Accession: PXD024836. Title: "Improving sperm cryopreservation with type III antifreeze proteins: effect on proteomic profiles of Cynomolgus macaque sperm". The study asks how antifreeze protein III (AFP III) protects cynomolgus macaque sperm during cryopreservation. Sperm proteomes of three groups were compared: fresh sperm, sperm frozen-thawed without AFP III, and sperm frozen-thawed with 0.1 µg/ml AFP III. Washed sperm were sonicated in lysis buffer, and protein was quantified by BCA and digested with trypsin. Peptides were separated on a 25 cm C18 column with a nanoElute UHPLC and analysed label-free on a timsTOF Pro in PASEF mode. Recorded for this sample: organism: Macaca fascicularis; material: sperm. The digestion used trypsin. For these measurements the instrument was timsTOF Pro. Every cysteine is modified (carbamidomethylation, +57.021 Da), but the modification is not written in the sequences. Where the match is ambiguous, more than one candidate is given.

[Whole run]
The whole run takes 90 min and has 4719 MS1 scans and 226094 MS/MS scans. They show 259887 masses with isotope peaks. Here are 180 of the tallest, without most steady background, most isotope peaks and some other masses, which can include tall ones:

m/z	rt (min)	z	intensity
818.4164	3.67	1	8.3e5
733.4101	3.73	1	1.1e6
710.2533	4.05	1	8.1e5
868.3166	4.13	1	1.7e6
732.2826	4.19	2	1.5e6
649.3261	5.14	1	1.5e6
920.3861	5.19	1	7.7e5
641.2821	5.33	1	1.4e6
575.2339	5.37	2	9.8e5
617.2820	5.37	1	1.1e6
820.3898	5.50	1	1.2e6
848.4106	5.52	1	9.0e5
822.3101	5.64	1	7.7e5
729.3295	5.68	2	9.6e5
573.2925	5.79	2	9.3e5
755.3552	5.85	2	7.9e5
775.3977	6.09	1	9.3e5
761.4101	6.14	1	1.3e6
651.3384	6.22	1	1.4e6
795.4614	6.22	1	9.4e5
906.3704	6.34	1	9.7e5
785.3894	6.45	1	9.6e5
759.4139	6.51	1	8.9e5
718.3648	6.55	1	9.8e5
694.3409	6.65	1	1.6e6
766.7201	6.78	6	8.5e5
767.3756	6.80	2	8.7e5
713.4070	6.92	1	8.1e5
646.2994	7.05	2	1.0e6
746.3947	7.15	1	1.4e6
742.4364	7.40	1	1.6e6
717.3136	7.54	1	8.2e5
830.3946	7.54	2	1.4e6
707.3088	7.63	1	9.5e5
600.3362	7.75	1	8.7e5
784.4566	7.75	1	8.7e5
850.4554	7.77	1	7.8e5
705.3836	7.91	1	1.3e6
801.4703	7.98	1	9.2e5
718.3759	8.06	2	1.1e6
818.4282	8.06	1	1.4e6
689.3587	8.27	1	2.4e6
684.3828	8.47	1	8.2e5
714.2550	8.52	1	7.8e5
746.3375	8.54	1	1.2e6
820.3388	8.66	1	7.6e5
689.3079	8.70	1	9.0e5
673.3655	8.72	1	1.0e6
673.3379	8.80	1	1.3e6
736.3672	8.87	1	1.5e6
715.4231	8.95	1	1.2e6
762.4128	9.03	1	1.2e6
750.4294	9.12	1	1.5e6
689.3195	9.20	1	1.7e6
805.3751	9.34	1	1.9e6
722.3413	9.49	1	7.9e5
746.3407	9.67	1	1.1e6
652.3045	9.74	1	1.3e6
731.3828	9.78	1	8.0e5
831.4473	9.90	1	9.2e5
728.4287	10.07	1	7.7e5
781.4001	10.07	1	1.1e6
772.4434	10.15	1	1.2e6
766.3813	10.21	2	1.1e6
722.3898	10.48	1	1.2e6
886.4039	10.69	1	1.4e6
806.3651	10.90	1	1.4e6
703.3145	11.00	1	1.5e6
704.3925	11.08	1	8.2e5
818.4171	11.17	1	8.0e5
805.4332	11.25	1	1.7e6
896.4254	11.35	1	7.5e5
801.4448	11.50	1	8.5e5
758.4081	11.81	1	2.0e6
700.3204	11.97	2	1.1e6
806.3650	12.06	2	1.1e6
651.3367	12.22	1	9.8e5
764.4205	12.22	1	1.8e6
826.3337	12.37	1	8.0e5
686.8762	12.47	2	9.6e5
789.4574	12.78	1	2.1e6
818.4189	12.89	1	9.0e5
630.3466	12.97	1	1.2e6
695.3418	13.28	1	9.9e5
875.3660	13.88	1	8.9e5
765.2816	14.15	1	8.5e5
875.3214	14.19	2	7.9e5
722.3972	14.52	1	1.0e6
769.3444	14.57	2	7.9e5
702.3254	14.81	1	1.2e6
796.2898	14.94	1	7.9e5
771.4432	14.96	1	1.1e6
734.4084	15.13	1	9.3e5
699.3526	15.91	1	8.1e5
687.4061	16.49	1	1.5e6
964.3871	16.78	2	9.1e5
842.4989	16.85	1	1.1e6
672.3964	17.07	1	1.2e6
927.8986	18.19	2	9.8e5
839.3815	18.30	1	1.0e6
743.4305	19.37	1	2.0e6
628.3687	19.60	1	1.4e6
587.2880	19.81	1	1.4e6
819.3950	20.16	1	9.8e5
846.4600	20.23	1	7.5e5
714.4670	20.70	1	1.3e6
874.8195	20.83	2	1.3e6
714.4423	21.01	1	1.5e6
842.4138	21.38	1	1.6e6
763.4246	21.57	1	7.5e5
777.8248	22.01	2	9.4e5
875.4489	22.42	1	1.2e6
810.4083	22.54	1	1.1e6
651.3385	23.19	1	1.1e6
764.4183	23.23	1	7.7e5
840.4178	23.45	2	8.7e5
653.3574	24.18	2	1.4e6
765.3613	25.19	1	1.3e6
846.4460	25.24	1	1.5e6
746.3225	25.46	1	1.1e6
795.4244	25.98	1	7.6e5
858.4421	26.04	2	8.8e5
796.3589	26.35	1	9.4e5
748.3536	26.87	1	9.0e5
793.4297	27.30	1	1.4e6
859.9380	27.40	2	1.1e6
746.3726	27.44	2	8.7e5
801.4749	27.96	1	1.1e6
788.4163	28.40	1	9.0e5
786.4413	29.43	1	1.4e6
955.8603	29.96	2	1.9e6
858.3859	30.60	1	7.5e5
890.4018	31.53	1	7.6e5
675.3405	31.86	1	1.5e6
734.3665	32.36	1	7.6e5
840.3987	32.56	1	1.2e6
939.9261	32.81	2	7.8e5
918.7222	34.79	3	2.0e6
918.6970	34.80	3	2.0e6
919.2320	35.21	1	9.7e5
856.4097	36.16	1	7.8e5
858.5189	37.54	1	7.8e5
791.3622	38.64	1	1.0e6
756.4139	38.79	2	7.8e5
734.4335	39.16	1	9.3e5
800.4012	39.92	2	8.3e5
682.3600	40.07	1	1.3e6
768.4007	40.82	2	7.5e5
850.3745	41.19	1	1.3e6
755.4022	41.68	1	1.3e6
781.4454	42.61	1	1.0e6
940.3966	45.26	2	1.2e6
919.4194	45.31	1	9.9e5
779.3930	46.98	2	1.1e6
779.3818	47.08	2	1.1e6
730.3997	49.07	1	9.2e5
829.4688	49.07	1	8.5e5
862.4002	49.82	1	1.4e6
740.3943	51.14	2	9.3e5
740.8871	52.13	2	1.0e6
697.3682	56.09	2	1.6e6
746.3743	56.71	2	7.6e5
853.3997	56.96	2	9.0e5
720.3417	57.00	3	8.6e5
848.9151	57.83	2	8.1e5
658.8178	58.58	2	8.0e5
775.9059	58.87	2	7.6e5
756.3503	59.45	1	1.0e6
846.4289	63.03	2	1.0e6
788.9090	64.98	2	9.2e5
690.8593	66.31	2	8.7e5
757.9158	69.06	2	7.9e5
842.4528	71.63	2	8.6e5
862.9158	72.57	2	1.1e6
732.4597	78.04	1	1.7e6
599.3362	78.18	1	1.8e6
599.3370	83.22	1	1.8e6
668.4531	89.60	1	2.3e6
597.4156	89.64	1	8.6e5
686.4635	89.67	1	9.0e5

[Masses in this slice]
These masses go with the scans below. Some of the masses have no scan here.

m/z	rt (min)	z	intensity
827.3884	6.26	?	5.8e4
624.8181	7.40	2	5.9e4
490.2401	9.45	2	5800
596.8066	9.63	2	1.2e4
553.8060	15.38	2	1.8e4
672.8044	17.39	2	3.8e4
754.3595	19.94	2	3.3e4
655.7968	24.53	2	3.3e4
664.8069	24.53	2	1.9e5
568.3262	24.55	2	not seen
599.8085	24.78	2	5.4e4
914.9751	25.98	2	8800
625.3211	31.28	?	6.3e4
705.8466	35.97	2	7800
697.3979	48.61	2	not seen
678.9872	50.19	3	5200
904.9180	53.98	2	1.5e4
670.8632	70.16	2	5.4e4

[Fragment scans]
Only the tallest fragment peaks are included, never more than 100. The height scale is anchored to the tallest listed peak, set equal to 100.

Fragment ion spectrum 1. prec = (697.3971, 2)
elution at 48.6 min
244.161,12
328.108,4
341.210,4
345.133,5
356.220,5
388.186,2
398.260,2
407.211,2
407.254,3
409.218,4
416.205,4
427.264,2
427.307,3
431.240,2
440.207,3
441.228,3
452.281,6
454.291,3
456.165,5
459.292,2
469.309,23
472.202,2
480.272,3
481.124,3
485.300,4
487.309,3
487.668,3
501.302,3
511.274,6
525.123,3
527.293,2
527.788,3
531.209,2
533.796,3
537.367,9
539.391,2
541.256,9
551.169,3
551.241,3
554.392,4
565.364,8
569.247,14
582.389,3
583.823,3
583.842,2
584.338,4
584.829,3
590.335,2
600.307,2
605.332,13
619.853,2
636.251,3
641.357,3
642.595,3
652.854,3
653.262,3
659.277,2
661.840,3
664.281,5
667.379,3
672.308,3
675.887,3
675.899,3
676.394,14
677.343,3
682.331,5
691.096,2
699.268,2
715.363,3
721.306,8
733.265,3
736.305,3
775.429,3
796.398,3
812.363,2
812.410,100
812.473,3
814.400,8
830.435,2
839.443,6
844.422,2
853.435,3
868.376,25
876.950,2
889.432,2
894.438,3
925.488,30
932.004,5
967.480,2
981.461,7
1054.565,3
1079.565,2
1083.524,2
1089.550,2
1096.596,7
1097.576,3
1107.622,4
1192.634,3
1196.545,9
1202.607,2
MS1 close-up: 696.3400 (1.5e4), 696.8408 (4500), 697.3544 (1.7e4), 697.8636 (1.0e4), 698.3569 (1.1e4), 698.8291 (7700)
Sequence: LAIK(carb)LPDDQIPK, 0.90
Ion assignments: 244.161 [y2] | 328.108 [int. PDD] | 452.281 [b4-NH3] | 456.165 [int. PDDQ] | 469.309 [b4] | 472.202 [int. DDQI] | 485.300 [y4] | 565.364 [b5-NH3] | 569.247 [int. PDDQI] | 582.389 [b5] | 605.332 [y10++] | 715.363 [y6] | 812.410 [y7] | 925.488 [y8] | 1079.565 [y9-NH3] | 1096.596 [y9] | 1192.634 [y10-NH3]

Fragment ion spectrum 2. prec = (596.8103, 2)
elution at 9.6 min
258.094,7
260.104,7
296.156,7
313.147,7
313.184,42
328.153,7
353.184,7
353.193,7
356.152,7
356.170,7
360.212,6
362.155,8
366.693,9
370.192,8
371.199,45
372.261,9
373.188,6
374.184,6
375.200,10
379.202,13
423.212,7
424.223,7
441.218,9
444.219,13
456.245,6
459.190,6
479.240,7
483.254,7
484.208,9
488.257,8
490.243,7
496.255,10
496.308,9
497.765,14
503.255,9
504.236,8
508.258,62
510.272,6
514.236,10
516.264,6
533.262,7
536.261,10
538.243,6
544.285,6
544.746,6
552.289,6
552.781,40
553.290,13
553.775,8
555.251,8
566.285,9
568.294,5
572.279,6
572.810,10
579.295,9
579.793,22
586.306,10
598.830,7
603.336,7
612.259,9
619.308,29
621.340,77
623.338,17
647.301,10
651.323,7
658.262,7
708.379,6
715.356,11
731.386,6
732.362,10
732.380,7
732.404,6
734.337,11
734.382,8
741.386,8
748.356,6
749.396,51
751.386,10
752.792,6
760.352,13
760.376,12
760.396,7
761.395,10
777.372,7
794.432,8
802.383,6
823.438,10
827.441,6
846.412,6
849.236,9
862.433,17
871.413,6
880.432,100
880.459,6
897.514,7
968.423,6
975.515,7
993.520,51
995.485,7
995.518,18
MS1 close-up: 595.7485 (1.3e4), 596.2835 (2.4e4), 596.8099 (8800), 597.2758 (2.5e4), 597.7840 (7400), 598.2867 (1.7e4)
Sequence: AQIMQLHHSK, 0.99
Ion assignments: 296.156 [b3-NH3] | 313.184 [b3] | 353.193 [y3-H2O] | 362.155 [int. HHS] | 366.693 [y6-NH3++] | 371.199 [y3] | 373.188 [int. QIM] | 375.200 [y6++] | 379.202 [int. QLH] | 444.219 [b4] | 488.257 [y8-H2O++] | 490.243 [y4-H2O] | 508.258 [y4] | 516.264 [int. QLHH] | 544.285 [a5] | 552.289 [y9-H2O++] | 552.781 [y9-NH3++] | 555.251 [b5-NH3] | 572.279 [b5] | 603.336 [y5-H2O] | 621.340 [y5] | 731.386 [y6-H2O] | 732.380 [y6-NH3] | 749.396 [y6] | 862.433 [y7-H2O] | 880.432 [y7] | 975.515 [y8-H2O] | 993.520 [y8]

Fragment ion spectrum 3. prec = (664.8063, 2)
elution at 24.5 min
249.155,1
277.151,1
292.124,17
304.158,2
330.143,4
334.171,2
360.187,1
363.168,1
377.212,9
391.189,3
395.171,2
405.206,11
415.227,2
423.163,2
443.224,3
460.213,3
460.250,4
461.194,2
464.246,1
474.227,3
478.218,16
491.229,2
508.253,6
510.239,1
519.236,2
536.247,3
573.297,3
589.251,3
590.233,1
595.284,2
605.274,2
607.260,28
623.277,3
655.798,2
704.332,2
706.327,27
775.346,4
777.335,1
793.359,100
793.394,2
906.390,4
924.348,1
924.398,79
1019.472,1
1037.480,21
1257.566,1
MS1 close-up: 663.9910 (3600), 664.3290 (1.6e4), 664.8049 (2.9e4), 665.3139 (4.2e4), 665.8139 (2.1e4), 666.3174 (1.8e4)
Sequence: AGYLMSVESSER, 0.99
Ion assignments: 249.155 [int. YL-CO] | 277.151 [int. YL] | 292.124 [b3] | 304.158 [y2] | 334.171 [int. GYL] | 377.212 [a4] | 391.189 [y3] | 405.206 [b4] | 460.213 [y4-H2O] | 461.194 [y4-NH3] | 478.218 [y4] | 508.253 [a5] | 510.239 [y9-H2O++] | 536.247 [b5] | 589.251 [y5-H2O] | 590.233 [y5-NH3] | 595.284 [a6] | 607.260 [y5] | 623.277 [b6] | 655.798 [prec-H2O++] | 704.332 [b7-H2O] | 706.327 [y6] | 775.346 [y7-H2O] | 793.359 [y7] | 906.390 [y8-H2O] | 924.398 [y8] | 1019.472 [y9-H2O] | 1037.480 [y9] | 1257.566 [y11]

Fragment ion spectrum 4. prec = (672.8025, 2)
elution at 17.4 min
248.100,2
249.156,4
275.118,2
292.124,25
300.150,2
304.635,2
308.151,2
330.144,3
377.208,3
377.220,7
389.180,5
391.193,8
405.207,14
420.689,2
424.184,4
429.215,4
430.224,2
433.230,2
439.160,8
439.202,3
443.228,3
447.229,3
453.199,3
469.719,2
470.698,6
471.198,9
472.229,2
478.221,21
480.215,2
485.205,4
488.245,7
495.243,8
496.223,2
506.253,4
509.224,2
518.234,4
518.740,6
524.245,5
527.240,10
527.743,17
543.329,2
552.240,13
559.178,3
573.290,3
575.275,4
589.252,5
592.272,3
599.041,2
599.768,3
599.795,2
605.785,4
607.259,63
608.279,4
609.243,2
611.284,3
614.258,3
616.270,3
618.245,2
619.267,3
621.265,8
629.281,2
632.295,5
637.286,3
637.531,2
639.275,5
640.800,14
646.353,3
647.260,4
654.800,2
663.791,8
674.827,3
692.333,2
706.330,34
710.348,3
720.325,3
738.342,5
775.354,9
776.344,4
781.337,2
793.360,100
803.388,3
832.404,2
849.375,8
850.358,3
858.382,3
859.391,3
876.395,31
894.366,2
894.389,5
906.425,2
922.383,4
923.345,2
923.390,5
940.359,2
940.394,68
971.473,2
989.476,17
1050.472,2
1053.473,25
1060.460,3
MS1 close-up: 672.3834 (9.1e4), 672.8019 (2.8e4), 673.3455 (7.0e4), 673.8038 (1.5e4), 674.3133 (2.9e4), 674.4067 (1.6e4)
Compared with scan 3, this peptide measures about 15.99 Da heavier. Shared peaks include scan 3's b3, b4, y3, y4, y5, y6 and y7. Shifted by that mass: scan 3's b5 to 552.240, b6 to 639.275, y8 to 940.394, y9 to 1053.473.
Sequence: AGYLM(ox)SVESSER, 0.99
Ion assignments: 292.124 [b3] | 391.193 [y3] | 405.207 [b4] | 424.184 [int. YLM(ox)] | 470.698 [y8++] | 478.221 [y4] | 488.245 [b5-CH4SO] | 495.243 [y9-CH4SO++] | 518.234 [y9-H2O++] | 518.740 [y9-NH3++] | 524.245 [a5] | 527.240 [y9++] | 552.240 [b5] | 575.275 [b6-CH4SO] | 589.252 [y5-H2O] | 599.768 [y10-H2O++] | 607.259 [y5] | 621.265 [b6-H2O] | 637.286 [y11++] | 639.275 [b6] | 640.800 [prec-CH4SO++] | 663.791 [prec-H2O++] | 706.330 [y6] | 710.348 [a7] | 720.325 [b7-H2O] | 738.342 [b7] | 775.354 [y7-H2O] | 776.344 [y7-NH3] | 793.360 [y7] | 803.388 [b8-CH4SO] | 849.375 [b8-H2O] | 876.395 [y8-CH4SO] | 922.383 [y8-H2O] | 923.390 [y8-NH3] | 940.394 [y8] | 989.476 [y9-CH4SO] | 1053.473 [y9]

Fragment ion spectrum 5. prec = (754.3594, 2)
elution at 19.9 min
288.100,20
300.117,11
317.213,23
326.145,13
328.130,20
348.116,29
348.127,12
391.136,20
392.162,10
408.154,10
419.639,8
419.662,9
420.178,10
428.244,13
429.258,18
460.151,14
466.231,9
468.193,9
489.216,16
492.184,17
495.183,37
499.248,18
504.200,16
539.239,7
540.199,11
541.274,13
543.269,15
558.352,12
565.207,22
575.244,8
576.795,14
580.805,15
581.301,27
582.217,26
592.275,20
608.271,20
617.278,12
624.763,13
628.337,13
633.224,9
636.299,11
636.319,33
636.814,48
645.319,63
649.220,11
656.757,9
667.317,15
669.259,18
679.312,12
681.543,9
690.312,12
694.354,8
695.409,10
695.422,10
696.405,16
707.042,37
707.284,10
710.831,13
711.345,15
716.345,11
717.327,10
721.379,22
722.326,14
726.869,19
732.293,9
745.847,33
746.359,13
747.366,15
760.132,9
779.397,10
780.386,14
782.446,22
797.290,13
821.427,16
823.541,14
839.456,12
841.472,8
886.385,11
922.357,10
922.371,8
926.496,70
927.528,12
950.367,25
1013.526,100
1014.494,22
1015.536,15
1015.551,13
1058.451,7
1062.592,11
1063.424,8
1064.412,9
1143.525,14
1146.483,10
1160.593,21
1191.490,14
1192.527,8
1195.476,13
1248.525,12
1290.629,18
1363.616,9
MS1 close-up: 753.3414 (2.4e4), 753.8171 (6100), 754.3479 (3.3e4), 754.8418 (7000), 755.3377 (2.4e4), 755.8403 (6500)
Sequence: SMEFSSGSHLQGIK, 0.99
Ion assignments: 317.213 [y3] | 348.127 [b3] | 408.154 [int. MEF] | 428.244 [y4-NH3] | 495.183 [b4] | 558.352 [y5] | 580.805 [y11++] | 582.217 [b5] | 624.763 [b12++] | 636.319 [y12-H2O++] | 636.814 [y12-NH3++] | 645.319 [y12++] | 669.259 [b6] | 695.422 [y6] | 710.831 [y13++] | 745.847 [prec-NH3++] | 782.446 [y7] | 839.456 [y8] | 922.357 [a9] | 926.496 [y9] | 950.367 [b9] | 1013.526 [y10] | 1063.424 [b10] | 1160.593 [y11] | 1191.490 [b11] | 1248.525 [b12]

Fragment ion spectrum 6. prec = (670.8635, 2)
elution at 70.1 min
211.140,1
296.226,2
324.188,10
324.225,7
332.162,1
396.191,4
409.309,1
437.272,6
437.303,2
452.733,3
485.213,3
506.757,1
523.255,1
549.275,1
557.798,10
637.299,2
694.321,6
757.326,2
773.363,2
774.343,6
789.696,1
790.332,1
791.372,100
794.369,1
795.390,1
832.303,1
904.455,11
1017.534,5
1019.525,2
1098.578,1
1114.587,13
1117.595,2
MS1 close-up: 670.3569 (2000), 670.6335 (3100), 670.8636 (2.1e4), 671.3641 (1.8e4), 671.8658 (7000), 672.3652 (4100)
Sequence: (ac)-ALPLLPGNSFNR, 0.99
Ion assignments: 211.140 [int. LP] | 324.188 [b3] | 324.225 [int. LPL] | 396.191 [y7++] | 437.272 [b4] | 452.733 [y8++] | 523.255 [y4] | 557.798 [y10++] | 637.299 [y5] | 694.321 [y6] | 773.363 [y7-H2O] | 774.343 [y7-NH3] | 791.372 [y7] | 904.455 [y8] | 1017.534 [y9] | 1114.587 [y10]

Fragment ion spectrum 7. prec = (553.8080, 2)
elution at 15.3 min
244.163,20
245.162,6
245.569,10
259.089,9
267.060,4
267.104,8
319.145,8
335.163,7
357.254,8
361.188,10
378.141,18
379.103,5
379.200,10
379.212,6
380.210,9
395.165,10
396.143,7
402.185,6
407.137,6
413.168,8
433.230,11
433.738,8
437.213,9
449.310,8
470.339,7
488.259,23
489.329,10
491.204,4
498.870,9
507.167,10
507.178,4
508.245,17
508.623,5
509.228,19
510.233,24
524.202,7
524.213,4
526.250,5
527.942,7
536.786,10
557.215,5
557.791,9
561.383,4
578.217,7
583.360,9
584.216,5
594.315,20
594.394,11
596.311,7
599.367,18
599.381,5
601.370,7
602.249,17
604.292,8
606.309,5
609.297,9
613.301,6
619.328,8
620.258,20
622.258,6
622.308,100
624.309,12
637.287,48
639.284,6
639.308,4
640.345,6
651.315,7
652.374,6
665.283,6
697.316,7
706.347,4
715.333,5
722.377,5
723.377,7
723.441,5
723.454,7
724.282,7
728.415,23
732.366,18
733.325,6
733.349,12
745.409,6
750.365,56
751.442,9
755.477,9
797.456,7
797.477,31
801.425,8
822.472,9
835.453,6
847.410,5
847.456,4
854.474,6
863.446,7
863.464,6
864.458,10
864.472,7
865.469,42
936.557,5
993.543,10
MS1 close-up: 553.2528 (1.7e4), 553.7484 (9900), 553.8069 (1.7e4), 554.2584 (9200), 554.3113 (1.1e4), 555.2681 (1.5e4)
Sequence: no reliable match

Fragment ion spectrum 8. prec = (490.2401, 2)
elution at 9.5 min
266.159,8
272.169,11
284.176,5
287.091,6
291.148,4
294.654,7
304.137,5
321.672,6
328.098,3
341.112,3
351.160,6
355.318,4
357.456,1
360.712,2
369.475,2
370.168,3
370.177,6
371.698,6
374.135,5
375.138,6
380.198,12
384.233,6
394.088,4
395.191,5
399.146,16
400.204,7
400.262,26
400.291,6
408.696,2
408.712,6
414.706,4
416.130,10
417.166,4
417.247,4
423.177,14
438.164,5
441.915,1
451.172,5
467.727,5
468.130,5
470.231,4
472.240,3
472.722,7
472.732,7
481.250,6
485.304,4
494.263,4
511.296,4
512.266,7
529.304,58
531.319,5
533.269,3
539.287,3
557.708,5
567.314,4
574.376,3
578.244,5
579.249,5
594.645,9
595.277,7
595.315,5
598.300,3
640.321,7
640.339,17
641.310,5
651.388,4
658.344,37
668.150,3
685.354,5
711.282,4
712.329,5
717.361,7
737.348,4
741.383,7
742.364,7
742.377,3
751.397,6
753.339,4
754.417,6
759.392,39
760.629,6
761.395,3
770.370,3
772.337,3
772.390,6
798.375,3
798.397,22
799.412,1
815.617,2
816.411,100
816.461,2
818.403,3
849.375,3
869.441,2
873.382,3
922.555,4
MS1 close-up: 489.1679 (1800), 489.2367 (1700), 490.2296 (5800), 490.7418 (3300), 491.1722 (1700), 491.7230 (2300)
Sequence: YGTEEKPR, 0.99
Ion assignments: 272.169 [y2] | 380.198 [y6++] | 400.262 [y3] | 408.712 [y7++] | 511.296 [y4-H2O] | 529.304 [y4] | 640.339 [y5-H2O] | 658.344 [y5] | 741.383 [y6-H2O] | 742.364 [y6-NH3] | 759.392 [y6] | 798.397 [y7-H2O] | 816.411 [y7]

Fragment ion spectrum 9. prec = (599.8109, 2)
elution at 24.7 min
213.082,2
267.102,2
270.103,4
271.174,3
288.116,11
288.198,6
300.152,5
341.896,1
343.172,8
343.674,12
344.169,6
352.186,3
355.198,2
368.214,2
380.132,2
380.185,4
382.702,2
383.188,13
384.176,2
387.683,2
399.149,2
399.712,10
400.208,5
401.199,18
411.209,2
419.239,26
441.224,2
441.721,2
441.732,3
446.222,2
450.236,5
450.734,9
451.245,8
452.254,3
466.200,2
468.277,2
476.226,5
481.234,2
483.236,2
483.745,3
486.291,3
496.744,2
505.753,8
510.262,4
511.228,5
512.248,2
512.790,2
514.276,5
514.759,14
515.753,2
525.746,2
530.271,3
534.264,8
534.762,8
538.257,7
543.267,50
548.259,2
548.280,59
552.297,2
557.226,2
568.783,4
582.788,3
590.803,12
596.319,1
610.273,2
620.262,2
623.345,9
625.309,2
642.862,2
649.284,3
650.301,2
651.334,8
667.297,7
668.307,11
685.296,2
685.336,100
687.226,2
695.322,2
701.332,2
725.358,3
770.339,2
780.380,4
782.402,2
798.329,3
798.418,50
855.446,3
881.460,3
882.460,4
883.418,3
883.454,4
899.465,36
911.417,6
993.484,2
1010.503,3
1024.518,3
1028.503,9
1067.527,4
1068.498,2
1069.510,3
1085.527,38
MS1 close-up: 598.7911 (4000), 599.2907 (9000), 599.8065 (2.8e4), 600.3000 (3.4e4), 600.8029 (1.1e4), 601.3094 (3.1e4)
Sequence: IGETLHEMLR, 0.99
Ion assignments: 270.103 [int. GET-H2O] | 271.174 [y2-NH3] | 288.116 [int. GET] | 288.198 [y2] | 300.152 [b3] | 343.172 [y5++] | 383.188 [b4-H2O] | 399.712 [y6++] | 401.199 [b4] | 419.239 [y3] | 441.721 [y7-NH3++] | 450.236 [y7++] | 481.234 [int. ETLH] | 505.753 [y8-H2O++] | 511.228 [int. LHEM] | 514.276 [b5] | 514.759 [y8++] | 530.271 [y4-H2O] | 534.264 [y9-H2O++] | 534.762 [y9-H2O++ M+1] | 543.267 [y9++] | 548.280 [y4] | 590.803 [prec-H2O++] | 623.345 [a6] | 651.334 [b6] | 668.307 [y5-NH3] | 685.336 [y5] | 780.380 [b7] | 798.418 [y6] | 881.460 [y7-H2O] | 883.418 [a8] | 899.465 [y7] | 911.417 [b8] | 1010.503 [y8-H2O] | 1028.503 [y8] | 1068.498 [y9-NH3] | 1069.510 [y9-NH3 M+1] | 1085.527 [y9]

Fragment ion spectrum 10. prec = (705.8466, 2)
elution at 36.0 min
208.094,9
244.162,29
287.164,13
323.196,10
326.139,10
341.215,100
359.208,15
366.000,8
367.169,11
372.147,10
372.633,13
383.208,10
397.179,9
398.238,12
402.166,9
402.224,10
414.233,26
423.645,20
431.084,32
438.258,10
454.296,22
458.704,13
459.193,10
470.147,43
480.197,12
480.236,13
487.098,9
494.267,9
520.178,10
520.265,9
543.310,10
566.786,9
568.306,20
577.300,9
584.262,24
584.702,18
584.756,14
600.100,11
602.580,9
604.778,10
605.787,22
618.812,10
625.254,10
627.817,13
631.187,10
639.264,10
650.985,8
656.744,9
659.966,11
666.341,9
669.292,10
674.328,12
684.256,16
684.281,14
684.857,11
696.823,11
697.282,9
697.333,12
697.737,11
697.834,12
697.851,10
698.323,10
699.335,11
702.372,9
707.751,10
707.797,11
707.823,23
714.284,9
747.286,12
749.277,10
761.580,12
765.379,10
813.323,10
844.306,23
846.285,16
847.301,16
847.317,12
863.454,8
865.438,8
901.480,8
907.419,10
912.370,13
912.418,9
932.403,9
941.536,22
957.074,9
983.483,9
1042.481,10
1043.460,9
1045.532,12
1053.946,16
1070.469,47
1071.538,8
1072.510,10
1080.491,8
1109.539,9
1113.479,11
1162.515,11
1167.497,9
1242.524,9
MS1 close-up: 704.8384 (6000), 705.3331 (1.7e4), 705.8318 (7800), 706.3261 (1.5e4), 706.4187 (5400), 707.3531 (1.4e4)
Sequence: no confident match

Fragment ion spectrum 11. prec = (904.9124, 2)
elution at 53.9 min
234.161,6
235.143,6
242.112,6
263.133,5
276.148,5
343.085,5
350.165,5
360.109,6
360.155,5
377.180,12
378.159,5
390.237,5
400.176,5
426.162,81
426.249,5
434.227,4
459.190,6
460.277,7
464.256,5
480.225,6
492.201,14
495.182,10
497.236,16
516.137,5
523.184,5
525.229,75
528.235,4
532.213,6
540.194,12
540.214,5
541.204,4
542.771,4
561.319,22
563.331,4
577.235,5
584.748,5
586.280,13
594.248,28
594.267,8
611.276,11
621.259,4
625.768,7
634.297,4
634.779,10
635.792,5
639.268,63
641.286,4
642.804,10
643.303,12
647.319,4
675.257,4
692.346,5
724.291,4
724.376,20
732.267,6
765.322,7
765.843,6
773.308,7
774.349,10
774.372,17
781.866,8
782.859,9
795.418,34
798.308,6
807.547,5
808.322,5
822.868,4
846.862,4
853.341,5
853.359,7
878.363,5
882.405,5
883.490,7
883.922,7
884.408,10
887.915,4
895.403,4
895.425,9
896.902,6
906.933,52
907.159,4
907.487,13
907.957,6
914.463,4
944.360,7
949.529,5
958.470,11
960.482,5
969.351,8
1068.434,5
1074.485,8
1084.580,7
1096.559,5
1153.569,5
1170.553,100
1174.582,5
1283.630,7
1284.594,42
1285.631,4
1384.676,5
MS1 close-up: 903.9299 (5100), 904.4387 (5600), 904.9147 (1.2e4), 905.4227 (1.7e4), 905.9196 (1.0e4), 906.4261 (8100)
Sequence: FDYVNPDYAYTALEK, 0.99
Ion assignments: 276.148 [y2] | 377.180 [int. YVN] | 378.159 [int. DYV] | 426.162 [b3] | 460.277 [y4] | 492.201 [int. DYVN] | 497.236 [a4] | 525.229 [b4] | 561.319 [y5] | 611.276 [a5] | 621.259 [b5-H2O] | 634.297 [y11-NH3++] | 639.268 [b5] | 642.804 [y11++] | 643.303 [y11++ M+1] | 692.346 [y12++] | 724.376 [y6] | 795.418 [y7] | 822.868 [y14-NH3++] | 958.470 [y8] | 1068.434 [b9-NH3] | 1170.553 [y10] | 1284.594 [y11]

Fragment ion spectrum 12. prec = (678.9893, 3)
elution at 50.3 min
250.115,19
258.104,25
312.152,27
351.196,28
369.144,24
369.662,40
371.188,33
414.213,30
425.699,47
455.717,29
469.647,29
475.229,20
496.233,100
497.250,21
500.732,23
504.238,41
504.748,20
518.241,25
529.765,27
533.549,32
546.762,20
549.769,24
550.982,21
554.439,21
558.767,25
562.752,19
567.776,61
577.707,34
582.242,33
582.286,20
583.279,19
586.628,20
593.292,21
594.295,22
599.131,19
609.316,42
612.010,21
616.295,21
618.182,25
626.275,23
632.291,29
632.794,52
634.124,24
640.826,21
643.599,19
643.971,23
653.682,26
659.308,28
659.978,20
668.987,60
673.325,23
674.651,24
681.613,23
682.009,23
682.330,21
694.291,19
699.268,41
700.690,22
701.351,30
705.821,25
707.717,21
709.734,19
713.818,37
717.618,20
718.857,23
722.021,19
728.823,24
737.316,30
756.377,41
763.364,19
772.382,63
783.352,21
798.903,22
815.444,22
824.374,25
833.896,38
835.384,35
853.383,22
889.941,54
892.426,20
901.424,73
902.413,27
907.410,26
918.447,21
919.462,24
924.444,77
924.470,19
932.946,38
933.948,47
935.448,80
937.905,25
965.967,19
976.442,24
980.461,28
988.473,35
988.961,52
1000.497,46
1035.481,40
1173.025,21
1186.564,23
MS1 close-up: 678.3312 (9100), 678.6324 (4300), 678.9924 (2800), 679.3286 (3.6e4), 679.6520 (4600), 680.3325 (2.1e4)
Sequence: ST(-h2o)SLNDHLGQVEYIFSDK, 0.50; else S(-h2o)TSLNDHLGQVEYIFSDK, 0.35
The site of the modification is ambiguous.
Ion assignments for the leading candidate: 258.104 [b3] | 371.188 [b4] | 425.699 [b8++] | 496.233 [y4] | 518.241 [b10++] | 558.767 [b11-H2O++] | 567.776 [b11++] | 582.242 [b6-H2O] | 593.292 [y10++] | 609.316 [y5] | 632.291 [b12++] | 640.826 [y11-H2O++] | 673.325 [prec-NH3+++] | 713.818 [b13++] | 737.316 [b7] | 772.382 [y6] | 824.374 [y14-NH3++] | 835.384 [b15-NH3++] | 901.424 [y7] | 907.410 [b9] | 924.444 [y16-NH3++] | 932.946 [y16++] | 965.967 [y17-NH3++] | 1000.497 [y8] | 1035.481 [b10]

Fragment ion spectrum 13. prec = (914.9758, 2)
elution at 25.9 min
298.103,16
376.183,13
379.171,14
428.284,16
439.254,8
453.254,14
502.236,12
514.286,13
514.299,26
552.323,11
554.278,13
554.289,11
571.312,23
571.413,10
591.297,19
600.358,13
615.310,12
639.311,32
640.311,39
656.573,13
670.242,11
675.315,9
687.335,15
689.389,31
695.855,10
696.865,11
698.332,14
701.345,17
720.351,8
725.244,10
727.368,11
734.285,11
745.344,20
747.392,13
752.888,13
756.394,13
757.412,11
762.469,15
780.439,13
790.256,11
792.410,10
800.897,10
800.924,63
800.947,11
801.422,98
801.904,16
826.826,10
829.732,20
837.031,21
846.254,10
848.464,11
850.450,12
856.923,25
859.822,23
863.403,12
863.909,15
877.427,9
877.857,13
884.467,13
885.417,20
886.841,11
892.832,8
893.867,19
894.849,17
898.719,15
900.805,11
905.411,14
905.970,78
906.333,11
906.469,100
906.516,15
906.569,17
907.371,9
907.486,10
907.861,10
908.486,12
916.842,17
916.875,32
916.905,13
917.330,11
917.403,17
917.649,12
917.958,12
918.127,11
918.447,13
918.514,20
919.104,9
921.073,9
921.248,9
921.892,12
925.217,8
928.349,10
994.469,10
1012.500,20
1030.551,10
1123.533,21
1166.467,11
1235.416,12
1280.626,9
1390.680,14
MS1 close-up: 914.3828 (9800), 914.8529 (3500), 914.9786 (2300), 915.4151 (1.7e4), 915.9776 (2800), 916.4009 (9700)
Sequence: EVPLLHQQQGQGPLER, 0.99
Ion assignments: 439.254 [b4] | 514.299 [y4] | 552.323 [b5] | 554.289 [y5-NH3] | 571.312 [y5] | 639.311 [y11++] | 687.335 [y12-NH3++] | 689.389 [b6] | 695.855 [y12++] | 756.394 [y7] | 792.410 [y14-NH3++] | 800.924 [y14++] | 801.422 [y14++ M+1] | 850.450 [y15++] | 884.467 [y8] | 905.970 [prec-H2O++] | 906.469 [prec-NH3++] | 1012.500 [y9] | 1123.533 [y10-NH3] | 1390.680 [y12]

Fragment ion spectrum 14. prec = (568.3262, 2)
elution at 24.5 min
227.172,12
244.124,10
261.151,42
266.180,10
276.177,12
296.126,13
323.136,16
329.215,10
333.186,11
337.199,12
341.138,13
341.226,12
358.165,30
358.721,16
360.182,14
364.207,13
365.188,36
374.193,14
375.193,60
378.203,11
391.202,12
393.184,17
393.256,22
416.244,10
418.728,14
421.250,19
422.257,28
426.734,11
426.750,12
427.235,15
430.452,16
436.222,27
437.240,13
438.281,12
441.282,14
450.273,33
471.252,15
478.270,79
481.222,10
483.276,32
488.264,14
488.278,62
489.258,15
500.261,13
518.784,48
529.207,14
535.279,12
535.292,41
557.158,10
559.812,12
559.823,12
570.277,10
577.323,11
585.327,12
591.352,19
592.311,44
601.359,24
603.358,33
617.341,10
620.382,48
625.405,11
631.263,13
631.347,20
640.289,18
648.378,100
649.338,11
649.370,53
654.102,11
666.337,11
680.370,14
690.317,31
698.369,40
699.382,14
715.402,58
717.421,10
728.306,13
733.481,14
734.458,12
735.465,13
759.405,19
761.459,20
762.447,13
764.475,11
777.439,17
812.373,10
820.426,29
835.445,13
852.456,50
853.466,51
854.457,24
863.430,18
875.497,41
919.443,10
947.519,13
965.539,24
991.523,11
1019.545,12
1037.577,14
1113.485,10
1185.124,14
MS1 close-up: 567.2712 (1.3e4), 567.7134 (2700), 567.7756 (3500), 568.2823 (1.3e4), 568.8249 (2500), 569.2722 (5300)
Sequence: VALHNLINNK, 0.99
Ion assignments: 244.124 [y2-NH3] | 261.151 [y2] | 266.180 [b3-H2O] | 358.165 [y3-NH3] | 365.188 [int. LHN] | 375.193 [y3] | 393.256 [a4] | 421.250 [b4] | 426.734 [y7++] | 436.222 [int. ALHN] | 471.252 [y4-NH3] | 478.270 [int. LHNL] | 483.276 [y8++] | 488.278 [y4] | 518.784 [y9++] | 535.292 [b5] | 559.812 [prec-NH3++] | 601.359 [y5] | 620.382 [a6] | 631.347 [b6-NH3] | 648.378 [b6] | 698.369 [y6-NH3] | 715.402 [y6] | 761.459 [b7] | 852.456 [y7] | 853.466 [y7 M+1] | 875.497 [b8] | 965.539 [y8] | 1019.545 [y9-NH3]

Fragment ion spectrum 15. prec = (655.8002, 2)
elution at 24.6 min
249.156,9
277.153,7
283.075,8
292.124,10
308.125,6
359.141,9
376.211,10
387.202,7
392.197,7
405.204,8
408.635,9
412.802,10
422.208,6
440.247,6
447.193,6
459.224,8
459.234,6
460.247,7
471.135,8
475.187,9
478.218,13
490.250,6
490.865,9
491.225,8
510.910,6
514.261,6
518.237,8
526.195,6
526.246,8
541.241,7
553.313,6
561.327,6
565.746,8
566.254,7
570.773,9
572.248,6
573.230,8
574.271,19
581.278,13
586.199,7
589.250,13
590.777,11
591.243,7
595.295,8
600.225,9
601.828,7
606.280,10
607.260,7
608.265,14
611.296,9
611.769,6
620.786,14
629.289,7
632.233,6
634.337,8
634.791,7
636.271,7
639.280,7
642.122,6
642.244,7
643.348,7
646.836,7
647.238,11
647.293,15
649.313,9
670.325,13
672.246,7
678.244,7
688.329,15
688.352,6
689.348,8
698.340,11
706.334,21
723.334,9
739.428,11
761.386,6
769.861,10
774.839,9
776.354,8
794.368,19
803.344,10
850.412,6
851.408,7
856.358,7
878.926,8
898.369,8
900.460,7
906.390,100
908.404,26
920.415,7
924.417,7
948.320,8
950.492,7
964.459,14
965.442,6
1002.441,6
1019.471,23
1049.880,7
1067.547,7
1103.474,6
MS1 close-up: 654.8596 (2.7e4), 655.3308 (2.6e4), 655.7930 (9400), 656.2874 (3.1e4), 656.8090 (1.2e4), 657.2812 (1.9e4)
Compared with scan 3, this peptide measures about 18.01 Da lighter. The peaks in common include scan 3's b3, b4, y4, y5 and y6. Moved by the same mass: scan 3's y8 to 906.390, y9 to 1019.471.
Sequence: AGYLMS(-h2o)VESSER, 0.70; else AGYLMSVE(-h2o)SSER, 0.15
The site of the modification is ambiguous.
Ion assignments for the leading candidate: 292.124 [b3] | 387.202 [b4-H2O] | 405.204 [b4] | 478.218 [y4] | 518.237 [b5-H2O] | 589.250 [y5-H2O] | 607.260 [y5] | 611.769 [y11-NH3++] | 647.293 [prec-NH3++] | 688.329 [y6-H2O] | 706.334 [y6] | 906.390 [y8] | 920.415 [b9] | 1002.441 [y9-NH3] | 1019.471 [y9]

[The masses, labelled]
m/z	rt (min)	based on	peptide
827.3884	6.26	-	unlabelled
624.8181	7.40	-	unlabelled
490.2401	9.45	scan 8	YGTEEKPR
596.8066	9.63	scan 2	AQIMQLHHSK
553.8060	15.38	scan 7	unlabelled
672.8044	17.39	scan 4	AGYLM(ox)SVESSER
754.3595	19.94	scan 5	SMEFSSGSHLQGIK
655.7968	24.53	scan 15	AGYLMS(-h2o)VESSER (site uncertain)
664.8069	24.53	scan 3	AGYLMSVESSER
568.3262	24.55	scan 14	VALHNLINNK
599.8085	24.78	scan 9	IGETLHEMLR
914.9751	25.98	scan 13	EVPLLHQQQGQGPLER
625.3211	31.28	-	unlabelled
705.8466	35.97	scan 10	unlabelled
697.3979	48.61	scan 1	LAIK(carb)LPDDQIPK
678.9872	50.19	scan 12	ST(-h2o)SLNDHLGQVEYIFSDK (site uncertain)
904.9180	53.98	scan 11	FDYVNPDYAYTALEK
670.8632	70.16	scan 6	(ac)-ALPLLPGNSFNR